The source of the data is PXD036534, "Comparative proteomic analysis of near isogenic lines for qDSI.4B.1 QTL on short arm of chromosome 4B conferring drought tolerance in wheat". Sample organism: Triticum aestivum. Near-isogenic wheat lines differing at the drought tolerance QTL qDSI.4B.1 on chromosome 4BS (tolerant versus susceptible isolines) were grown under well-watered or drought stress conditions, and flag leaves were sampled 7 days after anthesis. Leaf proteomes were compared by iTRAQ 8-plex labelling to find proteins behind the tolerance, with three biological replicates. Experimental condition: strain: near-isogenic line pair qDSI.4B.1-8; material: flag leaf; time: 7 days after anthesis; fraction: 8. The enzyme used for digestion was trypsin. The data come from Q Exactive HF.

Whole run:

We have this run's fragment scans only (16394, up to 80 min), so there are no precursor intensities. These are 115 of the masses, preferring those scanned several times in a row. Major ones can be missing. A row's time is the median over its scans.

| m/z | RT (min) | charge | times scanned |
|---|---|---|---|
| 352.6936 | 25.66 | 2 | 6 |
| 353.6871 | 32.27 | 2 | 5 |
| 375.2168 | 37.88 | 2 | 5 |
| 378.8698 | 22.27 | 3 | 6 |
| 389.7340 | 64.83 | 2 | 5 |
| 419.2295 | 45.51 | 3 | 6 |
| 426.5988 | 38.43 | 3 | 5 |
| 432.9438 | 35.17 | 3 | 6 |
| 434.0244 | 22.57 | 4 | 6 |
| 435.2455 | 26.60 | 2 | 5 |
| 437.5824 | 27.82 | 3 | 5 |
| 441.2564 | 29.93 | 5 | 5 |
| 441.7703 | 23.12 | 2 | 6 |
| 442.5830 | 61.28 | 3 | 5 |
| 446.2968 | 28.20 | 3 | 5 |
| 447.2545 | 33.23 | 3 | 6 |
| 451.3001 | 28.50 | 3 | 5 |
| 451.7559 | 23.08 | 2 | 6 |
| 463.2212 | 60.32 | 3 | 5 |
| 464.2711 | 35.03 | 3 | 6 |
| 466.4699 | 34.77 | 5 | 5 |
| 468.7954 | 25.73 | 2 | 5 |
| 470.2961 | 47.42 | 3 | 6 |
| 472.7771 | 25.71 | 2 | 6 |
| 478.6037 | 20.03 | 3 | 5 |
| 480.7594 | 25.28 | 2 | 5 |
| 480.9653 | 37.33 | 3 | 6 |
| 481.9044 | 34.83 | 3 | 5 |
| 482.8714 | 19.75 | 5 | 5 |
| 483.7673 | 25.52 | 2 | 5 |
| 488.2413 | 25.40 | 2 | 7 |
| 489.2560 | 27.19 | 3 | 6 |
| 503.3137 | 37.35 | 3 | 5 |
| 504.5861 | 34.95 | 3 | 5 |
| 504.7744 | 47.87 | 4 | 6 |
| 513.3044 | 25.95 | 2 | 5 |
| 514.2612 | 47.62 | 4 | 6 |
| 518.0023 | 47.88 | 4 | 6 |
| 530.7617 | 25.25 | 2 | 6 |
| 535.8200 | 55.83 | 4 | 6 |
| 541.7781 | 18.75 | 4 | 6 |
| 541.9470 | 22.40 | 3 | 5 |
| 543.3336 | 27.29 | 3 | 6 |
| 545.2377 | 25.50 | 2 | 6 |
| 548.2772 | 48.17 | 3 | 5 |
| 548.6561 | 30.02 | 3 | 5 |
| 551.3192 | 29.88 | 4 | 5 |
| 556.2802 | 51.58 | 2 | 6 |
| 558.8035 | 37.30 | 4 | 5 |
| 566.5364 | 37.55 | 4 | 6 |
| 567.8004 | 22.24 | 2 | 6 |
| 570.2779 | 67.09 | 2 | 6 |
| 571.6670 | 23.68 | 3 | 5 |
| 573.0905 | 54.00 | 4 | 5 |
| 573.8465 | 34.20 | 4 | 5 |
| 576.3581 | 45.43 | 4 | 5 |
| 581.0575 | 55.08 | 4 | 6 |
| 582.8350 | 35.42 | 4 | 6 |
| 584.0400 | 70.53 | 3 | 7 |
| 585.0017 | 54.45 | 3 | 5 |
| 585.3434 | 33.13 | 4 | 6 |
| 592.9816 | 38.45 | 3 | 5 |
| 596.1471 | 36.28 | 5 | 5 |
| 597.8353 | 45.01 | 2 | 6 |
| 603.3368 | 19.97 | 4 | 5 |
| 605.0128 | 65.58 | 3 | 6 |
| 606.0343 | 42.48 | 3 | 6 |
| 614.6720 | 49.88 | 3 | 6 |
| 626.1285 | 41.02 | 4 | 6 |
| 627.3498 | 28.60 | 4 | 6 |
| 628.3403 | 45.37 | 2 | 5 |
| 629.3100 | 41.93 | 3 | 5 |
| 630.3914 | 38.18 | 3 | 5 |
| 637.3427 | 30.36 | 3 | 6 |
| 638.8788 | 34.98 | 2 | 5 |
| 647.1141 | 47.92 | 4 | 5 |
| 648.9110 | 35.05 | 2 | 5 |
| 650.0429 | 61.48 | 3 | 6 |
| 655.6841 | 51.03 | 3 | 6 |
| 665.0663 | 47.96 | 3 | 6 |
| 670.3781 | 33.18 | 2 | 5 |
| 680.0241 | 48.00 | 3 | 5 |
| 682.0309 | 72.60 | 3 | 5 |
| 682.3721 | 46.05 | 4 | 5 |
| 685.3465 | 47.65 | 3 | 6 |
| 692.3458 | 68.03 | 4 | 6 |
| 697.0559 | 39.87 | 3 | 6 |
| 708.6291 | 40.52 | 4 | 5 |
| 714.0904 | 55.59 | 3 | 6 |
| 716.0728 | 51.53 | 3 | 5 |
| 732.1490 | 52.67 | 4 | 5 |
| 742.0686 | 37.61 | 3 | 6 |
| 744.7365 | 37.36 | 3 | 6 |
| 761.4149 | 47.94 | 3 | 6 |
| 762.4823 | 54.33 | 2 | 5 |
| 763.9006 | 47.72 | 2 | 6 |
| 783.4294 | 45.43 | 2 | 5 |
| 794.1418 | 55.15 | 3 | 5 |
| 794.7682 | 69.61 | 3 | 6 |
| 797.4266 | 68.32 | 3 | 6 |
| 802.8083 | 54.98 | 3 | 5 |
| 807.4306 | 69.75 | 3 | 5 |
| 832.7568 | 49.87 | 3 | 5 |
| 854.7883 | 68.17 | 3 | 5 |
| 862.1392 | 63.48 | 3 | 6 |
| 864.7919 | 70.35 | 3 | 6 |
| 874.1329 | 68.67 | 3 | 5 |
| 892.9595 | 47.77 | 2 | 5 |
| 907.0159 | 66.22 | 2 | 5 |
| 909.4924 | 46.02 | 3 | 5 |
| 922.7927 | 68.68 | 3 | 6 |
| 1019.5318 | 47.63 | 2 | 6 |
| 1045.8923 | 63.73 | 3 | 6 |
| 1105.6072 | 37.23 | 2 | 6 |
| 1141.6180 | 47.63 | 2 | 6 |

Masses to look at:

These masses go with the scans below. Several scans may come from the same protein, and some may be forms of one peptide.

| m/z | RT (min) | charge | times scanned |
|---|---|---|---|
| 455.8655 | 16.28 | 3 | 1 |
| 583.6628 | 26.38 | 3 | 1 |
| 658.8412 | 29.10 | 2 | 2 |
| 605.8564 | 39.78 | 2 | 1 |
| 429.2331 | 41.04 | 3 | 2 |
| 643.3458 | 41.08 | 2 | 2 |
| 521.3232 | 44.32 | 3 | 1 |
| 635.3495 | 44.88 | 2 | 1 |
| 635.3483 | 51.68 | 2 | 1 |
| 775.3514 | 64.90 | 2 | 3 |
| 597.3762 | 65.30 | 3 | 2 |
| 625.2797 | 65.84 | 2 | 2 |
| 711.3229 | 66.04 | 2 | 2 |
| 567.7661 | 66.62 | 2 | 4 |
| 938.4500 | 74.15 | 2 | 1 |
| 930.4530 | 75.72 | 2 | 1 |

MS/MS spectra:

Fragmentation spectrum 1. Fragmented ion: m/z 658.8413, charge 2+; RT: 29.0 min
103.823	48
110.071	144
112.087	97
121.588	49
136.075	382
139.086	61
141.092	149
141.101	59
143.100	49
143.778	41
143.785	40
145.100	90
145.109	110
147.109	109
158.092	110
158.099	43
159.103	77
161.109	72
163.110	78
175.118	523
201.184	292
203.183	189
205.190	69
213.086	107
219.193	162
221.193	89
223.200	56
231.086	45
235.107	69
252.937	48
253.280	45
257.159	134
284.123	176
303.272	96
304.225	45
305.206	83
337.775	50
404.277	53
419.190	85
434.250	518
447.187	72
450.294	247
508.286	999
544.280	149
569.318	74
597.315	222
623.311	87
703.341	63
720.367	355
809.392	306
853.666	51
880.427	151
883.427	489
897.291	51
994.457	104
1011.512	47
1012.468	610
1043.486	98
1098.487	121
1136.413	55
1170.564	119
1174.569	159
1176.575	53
Candidates, best first:
1) (+304.21)-EYPDAYVR: very high
From: Ribulose bisphosphate carboxylase small subunit, chloroplastic 3 (RBCS3, P07398) (or a close relative)
Identified fragments:
112.087: immonium R-NH3
136.075: immonium Y
158.092: y1-NH3
175.118: y1
213.086: int(PD)
235.107: int(AY)
257.159: y2-NH3
284.123: int(PDA)
434.250: b1
447.187: int(YPDA)
508.286: y4
569.318: a2
597.315: b2
623.311: y5
703.341: y6-NH3
720.367: y6
809.392: b4
880.427: b5
883.427: y7
1043.486: b6

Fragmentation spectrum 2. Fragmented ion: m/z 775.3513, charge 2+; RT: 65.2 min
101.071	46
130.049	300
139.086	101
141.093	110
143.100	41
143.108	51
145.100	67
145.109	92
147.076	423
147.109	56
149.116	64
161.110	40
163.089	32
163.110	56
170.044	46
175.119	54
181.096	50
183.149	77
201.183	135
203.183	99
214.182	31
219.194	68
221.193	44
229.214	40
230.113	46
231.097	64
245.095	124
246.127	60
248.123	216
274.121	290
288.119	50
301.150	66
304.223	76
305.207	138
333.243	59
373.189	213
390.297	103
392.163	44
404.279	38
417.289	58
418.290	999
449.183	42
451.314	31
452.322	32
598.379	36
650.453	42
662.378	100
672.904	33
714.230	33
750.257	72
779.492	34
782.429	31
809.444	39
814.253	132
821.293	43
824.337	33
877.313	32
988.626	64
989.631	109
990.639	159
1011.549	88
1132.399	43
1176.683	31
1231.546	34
Candidates, best first:
1) (+304.21)-LPM(+15.99)FGC(+45.99)TDATQ: very high
From: Ribulose bisphosphate carboxylase small subunit, chloroplastic 3 (RBCS3, P07398) (or a close relative)
Identified fragments:
101.071: immonium Q
130.049: y1-NH3
147.076: y1
230.113: y2-H2O
231.097: y2-NH3
245.095: int(PM(+15.99))
248.123: y2
301.150: y3-H2O
305.207: whole tag
390.297: a1
418.290: b1
449.183: int(PM(+15.99)FG)
598.379: b3-CH4SO
662.378: b3
809.444: b4
1132.399: y10
1231.546: b8

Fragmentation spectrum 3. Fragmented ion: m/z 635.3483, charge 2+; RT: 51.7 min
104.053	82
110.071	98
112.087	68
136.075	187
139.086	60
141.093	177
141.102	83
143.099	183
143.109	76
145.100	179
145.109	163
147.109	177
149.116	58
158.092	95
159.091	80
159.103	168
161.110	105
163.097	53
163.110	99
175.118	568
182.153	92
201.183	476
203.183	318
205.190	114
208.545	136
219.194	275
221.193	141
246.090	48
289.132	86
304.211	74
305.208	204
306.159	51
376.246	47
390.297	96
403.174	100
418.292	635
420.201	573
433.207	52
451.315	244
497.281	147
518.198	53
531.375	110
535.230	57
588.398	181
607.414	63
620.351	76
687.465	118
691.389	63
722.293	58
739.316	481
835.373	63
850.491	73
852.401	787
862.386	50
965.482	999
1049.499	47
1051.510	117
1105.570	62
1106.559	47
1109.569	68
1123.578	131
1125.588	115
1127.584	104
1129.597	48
Candidates, best first:
1) (+304.21)-IIGFDNMR: very high
From: Ribulose bisphosphate carboxylase small subunit, chloroplastic 3 (RBCS3, P07398)
Identified fragments:
104.053: immonium M
112.087: immonium R-NH3
158.092: y1-NH3
175.118: y1
289.132: y2-NH3
306.159: y2
390.297: a1
403.174: y3-NH3
418.292: b1
420.201: y3
433.207: int(IGFD)
518.198: y4-NH3
531.375: b2
535.230: y4
588.398: b3
722.293: y6-NH3
739.316: y6
835.373: y7-NH3
850.491: b5
852.401: y7

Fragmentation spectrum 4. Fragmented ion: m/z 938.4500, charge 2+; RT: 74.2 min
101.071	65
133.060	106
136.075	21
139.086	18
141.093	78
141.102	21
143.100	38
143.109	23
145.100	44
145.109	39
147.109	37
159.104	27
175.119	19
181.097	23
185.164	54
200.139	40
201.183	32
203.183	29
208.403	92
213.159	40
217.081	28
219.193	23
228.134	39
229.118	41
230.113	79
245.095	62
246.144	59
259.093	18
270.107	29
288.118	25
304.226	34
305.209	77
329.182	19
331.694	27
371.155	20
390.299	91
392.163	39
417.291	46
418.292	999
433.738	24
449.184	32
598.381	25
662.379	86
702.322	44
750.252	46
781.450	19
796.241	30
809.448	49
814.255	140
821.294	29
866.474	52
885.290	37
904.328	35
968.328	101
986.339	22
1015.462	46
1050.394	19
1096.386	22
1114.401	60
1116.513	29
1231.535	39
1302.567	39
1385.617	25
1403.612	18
Candidates, best first:
1) (+304.21)-LPM(+15.99)FGC(+45.99)TDATQVLN: low
2) (+304.21)-LPM(+15.99)FGC(+45.99)TDATQVIN: low
From: Ribulose bisphosphate carboxylase small subunit, chloroplastic 3 (RBCS3, P07398) (or a close relative)
Identified fragments (best match):
101.071: immonium Q
133.060: y1
185.164: int(VL-CO)
213.159: int(VL)
217.081: int(TD)
228.134: y2-H2O
229.118: y2-NH3
230.113: int(TQ)
245.095: int(PM(+15.99))
246.144: y2
270.107: int(TDA-H2O)
288.118: int(TDA)
305.209: whole tag
329.182: int(TQV)
390.299: a1
392.163: int(PM(+15.99)F)
418.292: b1
449.184: int(PM(+15.99)FG)
598.381: b3-CH4SO
662.379: b3
781.450: a4
809.448: b4
866.474: b5
1015.462: b6
1116.513: b7
1231.535: b8
1302.567: b9
1385.617: b10-H2O
1403.612: b10

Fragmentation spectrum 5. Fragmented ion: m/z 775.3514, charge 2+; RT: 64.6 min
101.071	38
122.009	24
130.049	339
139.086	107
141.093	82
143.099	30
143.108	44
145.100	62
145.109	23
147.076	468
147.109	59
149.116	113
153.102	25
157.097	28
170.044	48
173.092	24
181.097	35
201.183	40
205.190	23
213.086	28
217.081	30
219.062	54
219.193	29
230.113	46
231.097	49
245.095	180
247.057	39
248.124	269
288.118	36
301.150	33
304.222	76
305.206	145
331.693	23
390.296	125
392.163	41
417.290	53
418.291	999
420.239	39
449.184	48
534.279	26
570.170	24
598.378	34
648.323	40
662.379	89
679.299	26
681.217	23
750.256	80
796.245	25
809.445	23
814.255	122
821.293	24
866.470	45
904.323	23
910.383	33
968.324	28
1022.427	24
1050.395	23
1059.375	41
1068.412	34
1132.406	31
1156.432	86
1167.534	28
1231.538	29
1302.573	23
Same precursor as scan 2. The peaks in common include that scan's b1, b3, b4, b8, y1, y2 and y10.
Candidates, best first:
1) (+304.21)-LPM(+15.99)FGC(+45.99)TDATQ: very high
From: Ribulose bisphosphate carboxylase small subunit, chloroplastic 3 (RBCS3, P07398) (or a close relative)
Identified fragments:
101.071: immonium Q
130.049: y1-NH3
147.076: y1
173.092: int(AT)
217.081: int(TD)
230.113: y2-H2O
231.097: y2-NH3
245.095: int(PM(+15.99))
248.124: y2
288.118: int(TDA)
301.150: y3-H2O
390.296: a1
392.163: int(PM(+15.99)F)
418.291: b1
449.184: int(PM(+15.99)FG)
598.378: b3-CH4SO
662.379: b3
809.445: b4
866.470: b5
1068.412: y10-CH4SO
1132.406: y10
1167.534: b8-CH4SO
1231.538: b8
1302.573: b9

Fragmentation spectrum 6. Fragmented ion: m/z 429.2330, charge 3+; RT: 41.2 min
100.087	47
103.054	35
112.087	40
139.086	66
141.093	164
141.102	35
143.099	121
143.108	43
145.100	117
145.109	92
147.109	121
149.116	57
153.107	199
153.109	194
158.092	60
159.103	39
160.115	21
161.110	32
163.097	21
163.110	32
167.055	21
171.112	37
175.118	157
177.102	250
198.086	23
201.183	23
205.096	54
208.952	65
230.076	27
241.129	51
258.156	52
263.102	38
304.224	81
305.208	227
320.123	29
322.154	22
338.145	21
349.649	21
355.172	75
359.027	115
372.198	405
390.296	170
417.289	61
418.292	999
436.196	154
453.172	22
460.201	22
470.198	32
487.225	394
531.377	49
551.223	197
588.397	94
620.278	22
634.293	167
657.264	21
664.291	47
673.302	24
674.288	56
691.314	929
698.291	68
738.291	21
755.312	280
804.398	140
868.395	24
Relative to scan 3, the neutral mass is about 16.00 Da heavier. Recurring here: scan 3's b1, b2, b3 and y1. Moved by the same mass: that scan's y2 to 322.154, y3 to 436.196, y4 to 551.223, y6 to 755.312, y7 to 868.395.
Candidates, best first:
1) (+304.21)-IIGFDNM(+15.99)R: very high
From: Ribulose bisphosphate carboxylase small subunit, chloroplastic 3 (RBCS3, P07398)
Identified fragments:
112.087: immonium R-NH3
158.092: y1-NH3
175.118: y1
258.156: y2-CH4SO
320.123: int(GFD)
322.154: y2
349.649: y5 2+
372.198: y3-CH4SO
390.296: a1
418.292: b1
436.196: y3
487.225: y4-CH4SO
531.377: b2
551.223: y4
588.397: b3
634.293: y5-CH4SO
691.314: y6-CH4SO
698.291: y5
738.291: y6-NH3
755.312: y6
804.398: y7-CH4SO
868.395: y7

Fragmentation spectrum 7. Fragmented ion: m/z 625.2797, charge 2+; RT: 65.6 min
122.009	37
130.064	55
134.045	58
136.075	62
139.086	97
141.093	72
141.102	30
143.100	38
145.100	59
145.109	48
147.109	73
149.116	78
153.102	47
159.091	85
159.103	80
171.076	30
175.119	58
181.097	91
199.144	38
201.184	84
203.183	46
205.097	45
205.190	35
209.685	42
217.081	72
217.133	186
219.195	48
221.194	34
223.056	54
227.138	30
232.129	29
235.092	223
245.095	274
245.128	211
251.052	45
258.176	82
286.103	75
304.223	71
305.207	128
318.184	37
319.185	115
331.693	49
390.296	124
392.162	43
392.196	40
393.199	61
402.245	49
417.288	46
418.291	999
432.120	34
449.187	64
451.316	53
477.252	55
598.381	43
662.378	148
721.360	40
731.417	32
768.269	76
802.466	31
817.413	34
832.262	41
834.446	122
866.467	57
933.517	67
Against scan 2, the neutral mass is about 300.14 Da lighter. Recurring here: that scan's b1 and b3. Moved by the same mass: scan 2's y10 to 832.262 (y7 here).
Candidates, best first:
1) (+304.21)-LPM(+15.99)FGC(+45.99)TD: very high
From: Ribulose bisphosphate carboxylase small subunit, chloroplastic 3 (RBCS3, P07398) (or a close relative)
Identified fragments:
134.045: y1
217.081: y2-H2O
235.092: y2
390.296: a1
392.162: int(PM(+15.99)F)
418.291: b1
598.381: b3-CH4SO
662.378: b3
768.269: y7-CH4SO
802.466: b5-CH4SO
832.262: y7
866.467: b5

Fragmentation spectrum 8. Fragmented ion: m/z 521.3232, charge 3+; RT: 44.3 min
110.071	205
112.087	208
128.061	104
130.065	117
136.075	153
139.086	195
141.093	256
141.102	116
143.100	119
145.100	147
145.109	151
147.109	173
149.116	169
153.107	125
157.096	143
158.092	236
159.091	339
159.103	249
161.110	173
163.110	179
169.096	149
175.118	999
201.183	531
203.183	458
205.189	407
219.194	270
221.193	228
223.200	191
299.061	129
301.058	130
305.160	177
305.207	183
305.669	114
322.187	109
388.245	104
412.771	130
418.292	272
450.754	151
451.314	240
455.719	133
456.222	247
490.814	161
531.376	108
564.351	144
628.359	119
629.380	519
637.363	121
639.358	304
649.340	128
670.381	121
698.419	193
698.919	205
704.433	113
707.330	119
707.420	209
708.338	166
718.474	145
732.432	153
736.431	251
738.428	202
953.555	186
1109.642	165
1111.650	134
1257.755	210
Candidates, best first:
1) (+304.21)-SK(+304.21)VGFIFR: high
From: Ribulose bisphosphate carboxylase small subunit, chloroplastic 3 (RBCS3, P07398)
Identified fragments:
112.087: immonium R-NH3
158.092: y1-NH3
175.118: y1
305.160: y2-NH3
322.187: y2
412.771: b2 2+
490.814: b4 2+
564.351: b5 2+
639.358: y5
738.428: y6

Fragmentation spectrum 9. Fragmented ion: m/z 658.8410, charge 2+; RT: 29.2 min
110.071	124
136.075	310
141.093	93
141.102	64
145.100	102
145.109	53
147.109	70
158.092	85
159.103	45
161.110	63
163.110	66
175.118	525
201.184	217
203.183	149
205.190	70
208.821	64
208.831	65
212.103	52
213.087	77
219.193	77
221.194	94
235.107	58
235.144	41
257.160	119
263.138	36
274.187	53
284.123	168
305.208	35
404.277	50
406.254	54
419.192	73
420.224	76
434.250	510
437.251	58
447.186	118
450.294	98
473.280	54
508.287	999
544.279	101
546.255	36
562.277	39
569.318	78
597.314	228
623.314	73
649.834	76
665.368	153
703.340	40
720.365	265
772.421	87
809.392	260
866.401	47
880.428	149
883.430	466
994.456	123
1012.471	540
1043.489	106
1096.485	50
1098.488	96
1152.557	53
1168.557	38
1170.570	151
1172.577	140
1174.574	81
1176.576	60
Same precursor as scan 1 and at about the same time. The peaks in common include scan 1's b4, b5, b6, y1, y4, y5, y6 and y7.
Candidates, best first:
1) (+304.21)-EYPDAYVR: very high
From: Ribulose bisphosphate carboxylase small subunit, chloroplastic 3 (RBCS3, P07398) (or a close relative)
Identified fragments:
136.075: immonium Y
158.092: y1-NH3
175.118: y1
213.087: int(PD)
235.107: int(AY)
235.144: int(YV-CO)
257.160: y2-NH3
263.138: int(YV)
274.187: y2
284.123: int(PDA)
406.254: a1
420.224: y3-NH3
434.250: b1
437.251: y3
447.186: int(YPDA)
508.287: y4
546.255: int(PDAYV)
569.318: a2
597.314: b2
623.314: y5
649.834: prec-H2O 2+
703.340: y6-NH3
720.365: y6
809.392: b4
866.401: y7-NH3
880.428: b5
883.430: y7
1043.489: b6

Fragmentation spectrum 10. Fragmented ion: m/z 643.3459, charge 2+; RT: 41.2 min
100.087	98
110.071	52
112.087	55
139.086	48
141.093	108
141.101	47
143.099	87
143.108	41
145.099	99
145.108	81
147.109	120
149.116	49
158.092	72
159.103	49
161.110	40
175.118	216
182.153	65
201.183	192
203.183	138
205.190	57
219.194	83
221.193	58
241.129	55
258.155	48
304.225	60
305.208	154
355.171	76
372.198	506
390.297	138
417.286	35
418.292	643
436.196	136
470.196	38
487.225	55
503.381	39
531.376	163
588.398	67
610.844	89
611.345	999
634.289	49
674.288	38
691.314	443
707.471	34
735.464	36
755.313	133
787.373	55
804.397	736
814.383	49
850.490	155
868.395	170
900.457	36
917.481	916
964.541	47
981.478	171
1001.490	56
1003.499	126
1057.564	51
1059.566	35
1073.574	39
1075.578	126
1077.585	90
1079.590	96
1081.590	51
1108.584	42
Same neutral mass as scan 6, at another charge and at about the same time. Shared peaks include that scan's b1, b2, b3, y1, y3, y6 and y7.
Candidates, best first:
1) (+304.21)-IIGFDNM(+15.99)R: very high
From: Ribulose bisphosphate carboxylase small subunit, chloroplastic 3 (RBCS3, P07398)
Identified fragments:
112.087: immonium R-NH3
158.092: y1-NH3
175.118: y1
258.155: y2-CH4SO
372.198: y3-CH4SO
390.297: a1
418.292: b1
436.196: y3
487.225: y4-CH4SO
503.381: a2
531.376: b2
588.398: b3
611.345: prec-CH4SO 2+
634.289: y5-CH4SO
691.314: y6-CH4SO
707.471: a4
735.464: b4
755.313: y6
804.397: y7-CH4SO
850.490: b5
868.395: y7
964.541: b6

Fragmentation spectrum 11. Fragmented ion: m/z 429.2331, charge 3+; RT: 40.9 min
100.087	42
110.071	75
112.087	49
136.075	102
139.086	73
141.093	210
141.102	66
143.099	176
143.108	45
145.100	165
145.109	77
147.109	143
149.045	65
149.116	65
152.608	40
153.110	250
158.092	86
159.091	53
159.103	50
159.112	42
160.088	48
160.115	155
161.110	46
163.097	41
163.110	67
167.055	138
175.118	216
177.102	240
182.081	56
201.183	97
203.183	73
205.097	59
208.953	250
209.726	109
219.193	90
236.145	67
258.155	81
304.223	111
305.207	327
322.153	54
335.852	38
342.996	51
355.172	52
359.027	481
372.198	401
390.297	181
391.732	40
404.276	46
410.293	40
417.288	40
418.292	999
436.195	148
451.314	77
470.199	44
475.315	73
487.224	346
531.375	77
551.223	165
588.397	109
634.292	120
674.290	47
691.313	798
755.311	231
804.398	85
Same neutral mass as scan 10, in a different charge state and at about the same time. The peaks in common include scan 10's b1, b2, b3, y1, y3 and y6.
Candidates, best first:
1) (+304.21)-IIGFDNM(+15.99)R: very high
From: Ribulose bisphosphate carboxylase small subunit, chloroplastic 3 (RBCS3, P07398)
Identified fragments:
112.087: immonium R-NH3
158.092: y1-NH3
175.118: y1
258.155: y2-CH4SO
322.153: y2
372.198: y3-CH4SO
390.297: a1
418.292: b1
436.195: y3
487.224: y4-CH4SO
531.375: b2
551.223: y4
588.397: b3
634.292: y5-CH4SO
691.313: y6-CH4SO
755.311: y6
804.398: y7-CH4SO

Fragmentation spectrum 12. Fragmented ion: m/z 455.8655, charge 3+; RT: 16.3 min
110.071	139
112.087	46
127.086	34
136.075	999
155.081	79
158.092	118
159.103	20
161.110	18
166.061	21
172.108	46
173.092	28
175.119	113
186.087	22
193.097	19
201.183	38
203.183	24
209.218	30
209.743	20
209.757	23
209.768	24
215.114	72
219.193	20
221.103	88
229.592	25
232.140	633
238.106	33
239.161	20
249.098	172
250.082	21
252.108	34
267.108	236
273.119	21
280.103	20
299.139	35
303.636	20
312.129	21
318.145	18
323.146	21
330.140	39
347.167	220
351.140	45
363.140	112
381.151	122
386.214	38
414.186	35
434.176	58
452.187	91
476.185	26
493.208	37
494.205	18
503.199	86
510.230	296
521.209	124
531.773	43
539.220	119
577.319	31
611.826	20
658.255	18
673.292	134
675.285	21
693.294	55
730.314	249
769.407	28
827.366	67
Candidates, best first:
1) EHNASPGYYDGR: very high
From: Ribulose bisphosphate carboxylase small subunit, chloroplastic 3 (RBCS3, P07398)
Identified fragments:
110.071: immonium H
112.087: immonium R-NH3
127.086: int(PG-CO)
136.075: immonium Y
155.081: int(PG)
158.092: y1-NH3
175.119: y1
186.087: int(NA)
215.114: y2-NH3
232.140: y2
249.098: b2-H2O
252.108: int(HN)
267.108: b2
273.119: int(NAS)
318.145: int(PGY)
323.146: int(HNA)
330.140: y3-NH3
347.167: y3
363.140: b3-H2O
381.151: b3
414.186: y7 2+
434.176: b4-H2O
452.187: b4
493.208: y4-NH3
510.230: y4
521.209: b5-H2O
539.220: b5
673.292: y5
675.285: b7-H2O
693.294: b7
730.314: y6
827.366: y7

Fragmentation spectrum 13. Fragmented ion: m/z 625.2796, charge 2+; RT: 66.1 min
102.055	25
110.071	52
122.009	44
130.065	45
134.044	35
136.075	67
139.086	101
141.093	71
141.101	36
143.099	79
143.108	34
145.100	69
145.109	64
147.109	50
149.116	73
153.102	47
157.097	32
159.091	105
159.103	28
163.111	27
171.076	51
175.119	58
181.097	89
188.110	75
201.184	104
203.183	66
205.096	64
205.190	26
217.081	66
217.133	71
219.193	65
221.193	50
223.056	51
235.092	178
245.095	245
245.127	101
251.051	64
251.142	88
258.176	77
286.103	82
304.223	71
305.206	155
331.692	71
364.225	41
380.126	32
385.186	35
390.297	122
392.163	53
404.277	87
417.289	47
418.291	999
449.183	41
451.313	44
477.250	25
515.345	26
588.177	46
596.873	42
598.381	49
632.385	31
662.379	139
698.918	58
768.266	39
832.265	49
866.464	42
The same precursor as scan 7 and at about the same time. Shared peaks include scan 7's b1, b3, b5, y1, y2 and y7.
Candidates, best first:
1) (+304.21)-LPM(+15.99)FGC(+45.99)TD: very high
From: Ribulose bisphosphate carboxylase small subunit, chloroplastic 3 (RBCS3, P07398) (or a close relative)
Identified fragments:
134.044: y1
217.081: y2-H2O
235.092: y2
390.297: a1
392.163: int(PM(+15.99)F)
418.291: b1
449.183: int(PM(+15.99)FG)
515.345: b2
588.177: y5
598.381: b3-CH4SO
662.379: b3
768.266: y7-CH4SO
832.265: y7
866.464: b5

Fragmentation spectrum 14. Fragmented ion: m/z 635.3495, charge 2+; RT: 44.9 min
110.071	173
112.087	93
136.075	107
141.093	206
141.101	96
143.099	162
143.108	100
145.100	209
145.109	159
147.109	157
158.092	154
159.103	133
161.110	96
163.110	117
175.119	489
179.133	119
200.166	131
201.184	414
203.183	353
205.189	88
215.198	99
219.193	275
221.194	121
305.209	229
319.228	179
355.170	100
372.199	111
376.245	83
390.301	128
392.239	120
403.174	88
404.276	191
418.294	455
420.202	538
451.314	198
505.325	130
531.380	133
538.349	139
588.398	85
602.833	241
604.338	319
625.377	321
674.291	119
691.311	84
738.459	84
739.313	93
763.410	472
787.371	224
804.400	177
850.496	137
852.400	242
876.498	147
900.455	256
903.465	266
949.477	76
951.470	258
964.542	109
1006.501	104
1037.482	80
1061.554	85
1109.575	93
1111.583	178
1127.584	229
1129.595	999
The same precursor as scan 3, but 7 min earlier. Recurring here: scan 3's b1, b2, b3, b5, y1, y3, y6 and y7.
Candidates, best first:
1) (+304.21)-IIGFDNMR: very high
From: Ribulose bisphosphate carboxylase small subunit, chloroplastic 3 (RBCS3, P07398)
Identified fragments:
112.087: immonium R-NH3
158.092: y1-NH3
175.119: y1
305.209: whole tag
390.301: a1
403.174: y3-NH3
418.294: b1
420.202: y3
531.380: b2
588.398: b3
739.313: y6
850.496: b5
852.400: y7
964.542: b6

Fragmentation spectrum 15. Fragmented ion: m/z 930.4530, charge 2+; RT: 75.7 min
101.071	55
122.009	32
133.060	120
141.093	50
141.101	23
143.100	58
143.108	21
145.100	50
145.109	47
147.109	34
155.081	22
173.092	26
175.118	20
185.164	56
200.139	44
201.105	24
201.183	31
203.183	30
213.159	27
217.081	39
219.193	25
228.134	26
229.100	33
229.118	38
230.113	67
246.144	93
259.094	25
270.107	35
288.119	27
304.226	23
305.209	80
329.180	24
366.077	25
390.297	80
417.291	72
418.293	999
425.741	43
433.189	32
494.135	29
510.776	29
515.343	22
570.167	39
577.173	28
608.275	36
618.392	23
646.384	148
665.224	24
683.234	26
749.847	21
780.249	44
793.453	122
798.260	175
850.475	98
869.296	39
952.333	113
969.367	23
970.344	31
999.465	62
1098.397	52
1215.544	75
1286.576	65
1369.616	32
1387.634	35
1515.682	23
Candidates, best first:
1) (+304.21)-LPMFGC(+45.99)TDATQVLN: low
2) (+304.21)-LPMFGC(+45.99)TDATQVIN: low
From: Ribulose bisphosphate carboxylase small subunit, chloroplastic 3 (RBCS3, P07398) (or a close relative)
Identified fragments (best match):
101.071: immonium Q
133.060: y1
155.081: int(AT-H2O)
173.092: int(AT)
185.164: int(VL-CO)
201.105: int(PM-CO)
213.159: int(VL)
217.081: int(TD)
228.134: y2-H2O
229.100: int(PM)
229.118: y2-NH3
230.113: int(TQ)
246.144: y2
270.107: int(TDA-H2O)
288.119: int(TDA)
305.209: whole tag
329.180: int(TQV)
366.077: int(C(+45.99)TD)
390.297: a1
418.293: b1
433.189: int(PMFG)
515.343: b2
618.392: a3
646.384: b3
683.234: int(PMFGC(+45.99)T)
793.453: b4
850.475: b5
999.465: b6
1215.544: b8
1286.576: b9
1369.616: b10-H2O
1387.634: b10
1515.682: b11

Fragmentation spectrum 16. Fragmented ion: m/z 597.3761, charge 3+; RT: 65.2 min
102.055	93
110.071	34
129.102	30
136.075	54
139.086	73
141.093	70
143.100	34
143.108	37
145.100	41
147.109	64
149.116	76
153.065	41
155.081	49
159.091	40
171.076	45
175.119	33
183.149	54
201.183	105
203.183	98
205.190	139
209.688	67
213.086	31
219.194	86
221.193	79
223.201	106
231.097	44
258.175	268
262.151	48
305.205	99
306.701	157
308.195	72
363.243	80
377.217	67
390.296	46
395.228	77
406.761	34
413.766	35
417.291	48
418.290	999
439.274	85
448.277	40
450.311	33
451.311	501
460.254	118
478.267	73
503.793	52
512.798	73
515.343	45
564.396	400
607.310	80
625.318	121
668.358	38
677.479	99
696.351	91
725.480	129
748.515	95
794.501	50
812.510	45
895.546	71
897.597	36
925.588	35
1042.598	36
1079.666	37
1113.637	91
Candidates, best first:
1) (+304.21)-LPPLSTEALLK(+304.21): very high
From: Ribulose bisphosphate carboxylase small subunit, chloroplastic 3 (RBCS3, P07398) (or a close relative)
Identified fragments:
102.055: immonium E
213.086: int(TE-H2O)
231.097: int(TE)
308.195: int(PPL)
390.296: a1
395.228: int(PPLS)
418.290: b1
451.311: y1
515.343: b2
564.396: y2
677.479: y3
725.480: b4
748.515: y4
794.501: b5-H2O
812.510: b5
895.546: b6-H2O
1042.598: b7
1113.637: b8

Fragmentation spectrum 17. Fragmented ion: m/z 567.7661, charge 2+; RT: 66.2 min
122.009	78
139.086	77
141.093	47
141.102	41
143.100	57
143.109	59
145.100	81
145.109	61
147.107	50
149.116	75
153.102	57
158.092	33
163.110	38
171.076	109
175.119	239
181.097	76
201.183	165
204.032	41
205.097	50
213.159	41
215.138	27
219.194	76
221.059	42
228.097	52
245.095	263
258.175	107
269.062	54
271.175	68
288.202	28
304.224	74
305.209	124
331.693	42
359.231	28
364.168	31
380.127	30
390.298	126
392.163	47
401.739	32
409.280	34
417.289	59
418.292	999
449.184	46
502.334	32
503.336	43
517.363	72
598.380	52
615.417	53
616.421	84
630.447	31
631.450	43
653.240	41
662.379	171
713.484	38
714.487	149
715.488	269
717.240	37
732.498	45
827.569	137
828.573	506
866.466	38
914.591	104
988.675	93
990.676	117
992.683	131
Relative to scan 13, the neutral mass is about 115.03 Da lighter. The peaks in common include that scan's b1, b3 and b5. Moved by the same mass: that scan's y7 to 717.240 (y6 here).
Candidates, best first:
1) (+304.21)-LPM(+15.99)FGC(+45.99)T: high
From: Ribulose bisphosphate carboxylase small subunit, chloroplastic 3 (RBCS3, P07398) (or a close relative)
Identified fragments:
269.062: y2
305.209: whole tag
390.298: a1
392.163: int(PM(+15.99)F)
418.292: b1
449.184: int(PM(+15.99)FG)
598.380: b3-CH4SO
653.240: y6-CH4SO
662.379: b3
717.240: y6
866.466: b5

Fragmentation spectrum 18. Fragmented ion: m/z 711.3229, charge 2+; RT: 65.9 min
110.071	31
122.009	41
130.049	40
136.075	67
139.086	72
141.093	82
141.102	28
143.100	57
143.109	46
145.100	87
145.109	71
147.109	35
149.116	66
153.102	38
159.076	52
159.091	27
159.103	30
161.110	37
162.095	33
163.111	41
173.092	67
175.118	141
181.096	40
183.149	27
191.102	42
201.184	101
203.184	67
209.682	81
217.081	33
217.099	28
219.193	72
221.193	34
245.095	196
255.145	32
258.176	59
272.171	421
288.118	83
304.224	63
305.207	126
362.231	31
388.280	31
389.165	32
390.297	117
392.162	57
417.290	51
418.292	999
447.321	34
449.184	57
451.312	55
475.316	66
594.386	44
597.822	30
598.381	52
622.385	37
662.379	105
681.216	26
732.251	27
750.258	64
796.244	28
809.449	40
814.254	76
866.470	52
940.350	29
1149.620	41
Relative to scan 2, the neutral mass is about 128.06 Da lighter. Shared peaks include scan 2's b1, b3 and b4.
Candidates, best first:
1) (+304.21)-LPM(+15.99)FGC(+45.99)TDAT: very high
From: Ribulose bisphosphate carboxylase small subunit, chloroplastic 3 (RBCS3, P07398) (or a close relative)
Identified fragments:
173.092: y2-H2O
191.102: y2
288.118: y3-H2O
389.165: y4-H2O
390.297: a1
392.162: int(PM(+15.99)F)
418.292: b1
449.184: int(PM(+15.99)FG)
598.381: b3-CH4SO
662.379: b3
809.449: b4
866.470: b5
940.350: y9-CH4SO

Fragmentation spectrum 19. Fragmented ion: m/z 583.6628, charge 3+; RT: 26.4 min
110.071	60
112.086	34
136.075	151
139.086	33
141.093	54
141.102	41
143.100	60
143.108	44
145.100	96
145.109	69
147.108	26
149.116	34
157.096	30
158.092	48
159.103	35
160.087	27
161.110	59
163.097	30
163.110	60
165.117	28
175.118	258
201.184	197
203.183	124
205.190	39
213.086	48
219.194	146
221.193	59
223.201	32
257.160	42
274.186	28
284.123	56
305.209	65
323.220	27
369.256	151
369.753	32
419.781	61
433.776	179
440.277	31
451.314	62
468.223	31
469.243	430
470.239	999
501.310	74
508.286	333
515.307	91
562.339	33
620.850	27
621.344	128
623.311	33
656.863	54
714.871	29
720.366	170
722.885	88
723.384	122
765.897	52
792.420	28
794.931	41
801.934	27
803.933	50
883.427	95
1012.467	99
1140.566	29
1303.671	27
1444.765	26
Against scan 1, the neutral mass is about 432.30 Da heavier. Shared peaks include scan 1's y1, y4, y5, y6 and y7.
Candidates, best first:
1) (+304.21)-K(+304.21)EYPDAYVR: very high
From: Ribulose bisphosphate carboxylase small subunit, chloroplastic 3 (RBCS3, P07398) (or a close relative)
Identified fragments:
112.086: immonium R-NH3
136.075: immonium Y
158.092: y1-NH3
175.118: y1
257.160: y2-NH3
274.186: y2
284.123: int(PDA)
305.209: whole tag
369.256: b1 2+
433.776: b2 2+
508.286: y4
515.307: b3 2+
621.344: b5 2+
623.311: y5
656.863: b6 2+
720.366: y6
883.427: y7
1012.467: y8

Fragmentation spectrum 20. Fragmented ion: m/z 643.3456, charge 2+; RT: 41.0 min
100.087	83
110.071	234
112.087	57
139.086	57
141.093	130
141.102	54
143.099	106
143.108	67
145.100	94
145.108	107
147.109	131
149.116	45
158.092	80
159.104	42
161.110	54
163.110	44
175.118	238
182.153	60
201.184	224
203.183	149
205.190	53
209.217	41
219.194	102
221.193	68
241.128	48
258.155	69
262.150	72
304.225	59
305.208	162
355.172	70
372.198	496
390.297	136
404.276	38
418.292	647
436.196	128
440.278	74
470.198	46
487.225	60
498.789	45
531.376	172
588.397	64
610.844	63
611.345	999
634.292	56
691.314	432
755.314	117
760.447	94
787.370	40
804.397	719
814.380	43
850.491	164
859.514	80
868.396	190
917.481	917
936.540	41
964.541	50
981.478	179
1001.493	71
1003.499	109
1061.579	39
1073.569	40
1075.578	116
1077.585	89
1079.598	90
Same neutral mass as scan 6, at another charge and at about the same time. Recurring here: scan 6's b1, b2, b3, y1, y3, y6 and y7.
Candidates, best first:
1) (+304.21)-IIGFDNM(+15.99)R: very high
From: Ribulose bisphosphate carboxylase small subunit, chloroplastic 3 (RBCS3, P07398)
Identified fragments:
112.087: immonium R-NH3
158.092: y1-NH3
175.118: y1
258.155: y2-CH4SO
372.198: y3-CH4SO
390.297: a1
418.292: b1
436.196: y3
487.225: y4-CH4SO
531.376: b2
588.397: b3
611.345: prec-CH4SO 2+
634.292: y5-CH4SO
691.314: y6-CH4SO
755.314: y6
804.397: y7-CH4SO
850.491: b5
868.396: y7
936.540: a6
964.541: b6

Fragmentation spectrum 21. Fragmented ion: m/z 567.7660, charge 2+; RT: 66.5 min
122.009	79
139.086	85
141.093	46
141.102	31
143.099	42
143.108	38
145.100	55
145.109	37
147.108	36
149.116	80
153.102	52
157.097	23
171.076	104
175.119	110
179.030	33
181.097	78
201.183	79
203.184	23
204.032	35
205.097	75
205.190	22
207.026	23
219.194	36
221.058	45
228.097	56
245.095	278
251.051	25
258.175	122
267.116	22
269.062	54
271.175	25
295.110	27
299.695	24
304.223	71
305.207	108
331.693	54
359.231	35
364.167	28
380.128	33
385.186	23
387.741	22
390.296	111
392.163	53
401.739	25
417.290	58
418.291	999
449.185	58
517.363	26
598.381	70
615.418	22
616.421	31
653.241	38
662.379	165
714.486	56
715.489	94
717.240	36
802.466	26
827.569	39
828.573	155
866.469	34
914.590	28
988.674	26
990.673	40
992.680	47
The same precursor as scan 17 and at about the same time. Shared peaks include that scan's b1, b3, b5, y2 and y6.
Candidates, best first:
1) (+304.21)-LPM(+15.99)FGC(+45.99)T: high
From: Ribulose bisphosphate carboxylase small subunit, chloroplastic 3 (RBCS3, P07398) (or a close relative)
Identified fragments:
251.051: y2-H2O
269.062: y2
390.296: a1
392.163: int(PM(+15.99)F)
418.291: b1
449.185: int(PM(+15.99)FG)
598.381: b3-CH4SO
653.241: y6-CH4SO
662.379: b3
717.240: y6
802.466: b5-CH4SO
866.469: b5

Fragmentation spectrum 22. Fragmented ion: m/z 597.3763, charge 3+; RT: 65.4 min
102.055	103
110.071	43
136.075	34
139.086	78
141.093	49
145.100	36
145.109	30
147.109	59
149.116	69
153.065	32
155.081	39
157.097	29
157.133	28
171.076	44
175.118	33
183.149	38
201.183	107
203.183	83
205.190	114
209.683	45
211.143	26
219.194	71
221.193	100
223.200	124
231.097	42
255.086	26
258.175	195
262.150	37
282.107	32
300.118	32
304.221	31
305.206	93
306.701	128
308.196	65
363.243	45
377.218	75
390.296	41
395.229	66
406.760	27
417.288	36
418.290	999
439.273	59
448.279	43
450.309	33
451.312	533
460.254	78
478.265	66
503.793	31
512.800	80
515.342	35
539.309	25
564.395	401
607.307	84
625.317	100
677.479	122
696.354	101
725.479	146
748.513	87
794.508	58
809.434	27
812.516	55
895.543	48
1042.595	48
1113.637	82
The same precursor as scan 16 and at about the same time. Shared peaks include that scan's b4, b5, b7, b8, y1, y2, y3 and y4.
Candidates, best first:
1) (+304.21)-LPPLSTEALLK(+304.21): very high
From: Ribulose bisphosphate carboxylase small subunit, chloroplastic 3 (RBCS3, P07398) (or a close relative)
Identified fragments:
102.055: immonium E
183.149: int(PL-CO)
211.143: int(PL)
305.206: whole tag
390.296: a1
418.290: b1
451.312: y1
515.342: b2
564.395: y2
677.479: y3
725.479: b4
748.513: y4
794.508: b5-H2O
812.516: b5
895.543: b6-H2O
1042.595: b7
1113.637: b8

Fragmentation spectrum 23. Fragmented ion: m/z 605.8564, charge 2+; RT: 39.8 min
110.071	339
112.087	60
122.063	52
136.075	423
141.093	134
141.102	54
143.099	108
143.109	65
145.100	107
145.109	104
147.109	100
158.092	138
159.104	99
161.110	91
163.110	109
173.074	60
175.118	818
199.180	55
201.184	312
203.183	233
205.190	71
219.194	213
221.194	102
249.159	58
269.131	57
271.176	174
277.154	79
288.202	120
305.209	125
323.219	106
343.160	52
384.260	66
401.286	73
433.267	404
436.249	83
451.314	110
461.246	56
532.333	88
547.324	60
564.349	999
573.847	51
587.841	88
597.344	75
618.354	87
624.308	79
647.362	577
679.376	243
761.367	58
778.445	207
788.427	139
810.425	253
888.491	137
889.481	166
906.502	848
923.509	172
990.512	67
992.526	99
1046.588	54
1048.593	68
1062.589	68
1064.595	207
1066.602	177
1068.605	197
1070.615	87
Candidates, best first:
1) (+304.21)-QVDYLIR: very high
From: Ribulose bisphosphate carboxylase small subunit, chloroplastic 3 (RBCS3, P07398) (or a close relative)
Identified fragments:
112.087: immonium R-NH3
136.075: immonium Y
158.092: y1-NH3
175.118: y1
249.159: int(YL-CO)
271.176: y2-NH3
277.154: int(YL)
288.202: y2
305.209: whole tag
384.260: y3-NH3
401.286: y3
433.267: b1
532.333: b2
547.324: y4-NH3
564.349: y4
597.344: prec-NH3 2+
647.362: b3
679.376: y5
778.445: y6
810.425: b4
923.509: b5

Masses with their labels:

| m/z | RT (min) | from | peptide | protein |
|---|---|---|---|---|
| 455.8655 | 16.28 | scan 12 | EHNASPGYYDGR | RBCS3 |
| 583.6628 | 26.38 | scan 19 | (+304.21)-K(+304.21)EYPDAYVR | RBCS3 (or a close relative) |
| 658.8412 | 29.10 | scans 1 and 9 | (+304.21)-EYPDAYVR | RBCS3 (or a close relative) |
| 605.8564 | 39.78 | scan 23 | (+304.21)-QVDYLIR | RBCS3 (or a close relative) |
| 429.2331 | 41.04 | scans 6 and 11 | (+304.21)-IIGFDNM(+15.99)R | RBCS3 |
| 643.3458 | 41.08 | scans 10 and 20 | (+304.21)-IIGFDNM(+15.99)R | RBCS3 |
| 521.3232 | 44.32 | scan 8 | (+304.21)-SK(+304.21)VGFIFR | RBCS3 |
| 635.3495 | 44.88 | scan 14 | (+304.21)-IIGFDNMR | RBCS3 |
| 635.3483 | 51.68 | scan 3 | (+304.21)-IIGFDNMR | RBCS3 |
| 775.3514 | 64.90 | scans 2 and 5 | (+304.21)-LPM(+15.99)FGC(+45.99)TDATQ | RBCS3 (or a close relative) |
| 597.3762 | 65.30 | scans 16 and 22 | (+304.21)-LPPLSTEALLK(+304.21) | RBCS3 (or a close relative) |
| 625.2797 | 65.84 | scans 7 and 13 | (+304.21)-LPM(+15.99)FGC(+45.99)TD | RBCS3 (or a close relative) |
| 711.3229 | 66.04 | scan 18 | (+304.21)-LPM(+15.99)FGC(+45.99)TDAT | RBCS3 (or a close relative) |
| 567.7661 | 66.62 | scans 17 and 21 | (+304.21)-LPM(+15.99)FGC(+45.99)T | RBCS3 (or a close relative) |
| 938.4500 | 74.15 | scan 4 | (+304.21)-LPM(+15.99)FGC(+45.99)TDATQVLN (I or L uncertain) | RBCS3 (or a close relative) |
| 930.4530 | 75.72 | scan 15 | (+304.21)-LPMFGC(+45.99)TDATQVLN (I or L uncertain) | RBCS3 (or a close relative) |

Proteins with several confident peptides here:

- Scans 1, 2, 3, 4, 5, 6, 7, 8, 9, 10, 11, 12, 13, 14, 15, 16, 17, 18, 19, 20, 21, 22 and 23: 12 peptides of Ribulose bisphosphate carboxylase small subunit, chloroplastic 3 (RBCS3, P07398). These scans cover residues 3-20, 30-49, 56-69 and 76-92 of its 113 residues. 9 of the peptides could also come from a close relative.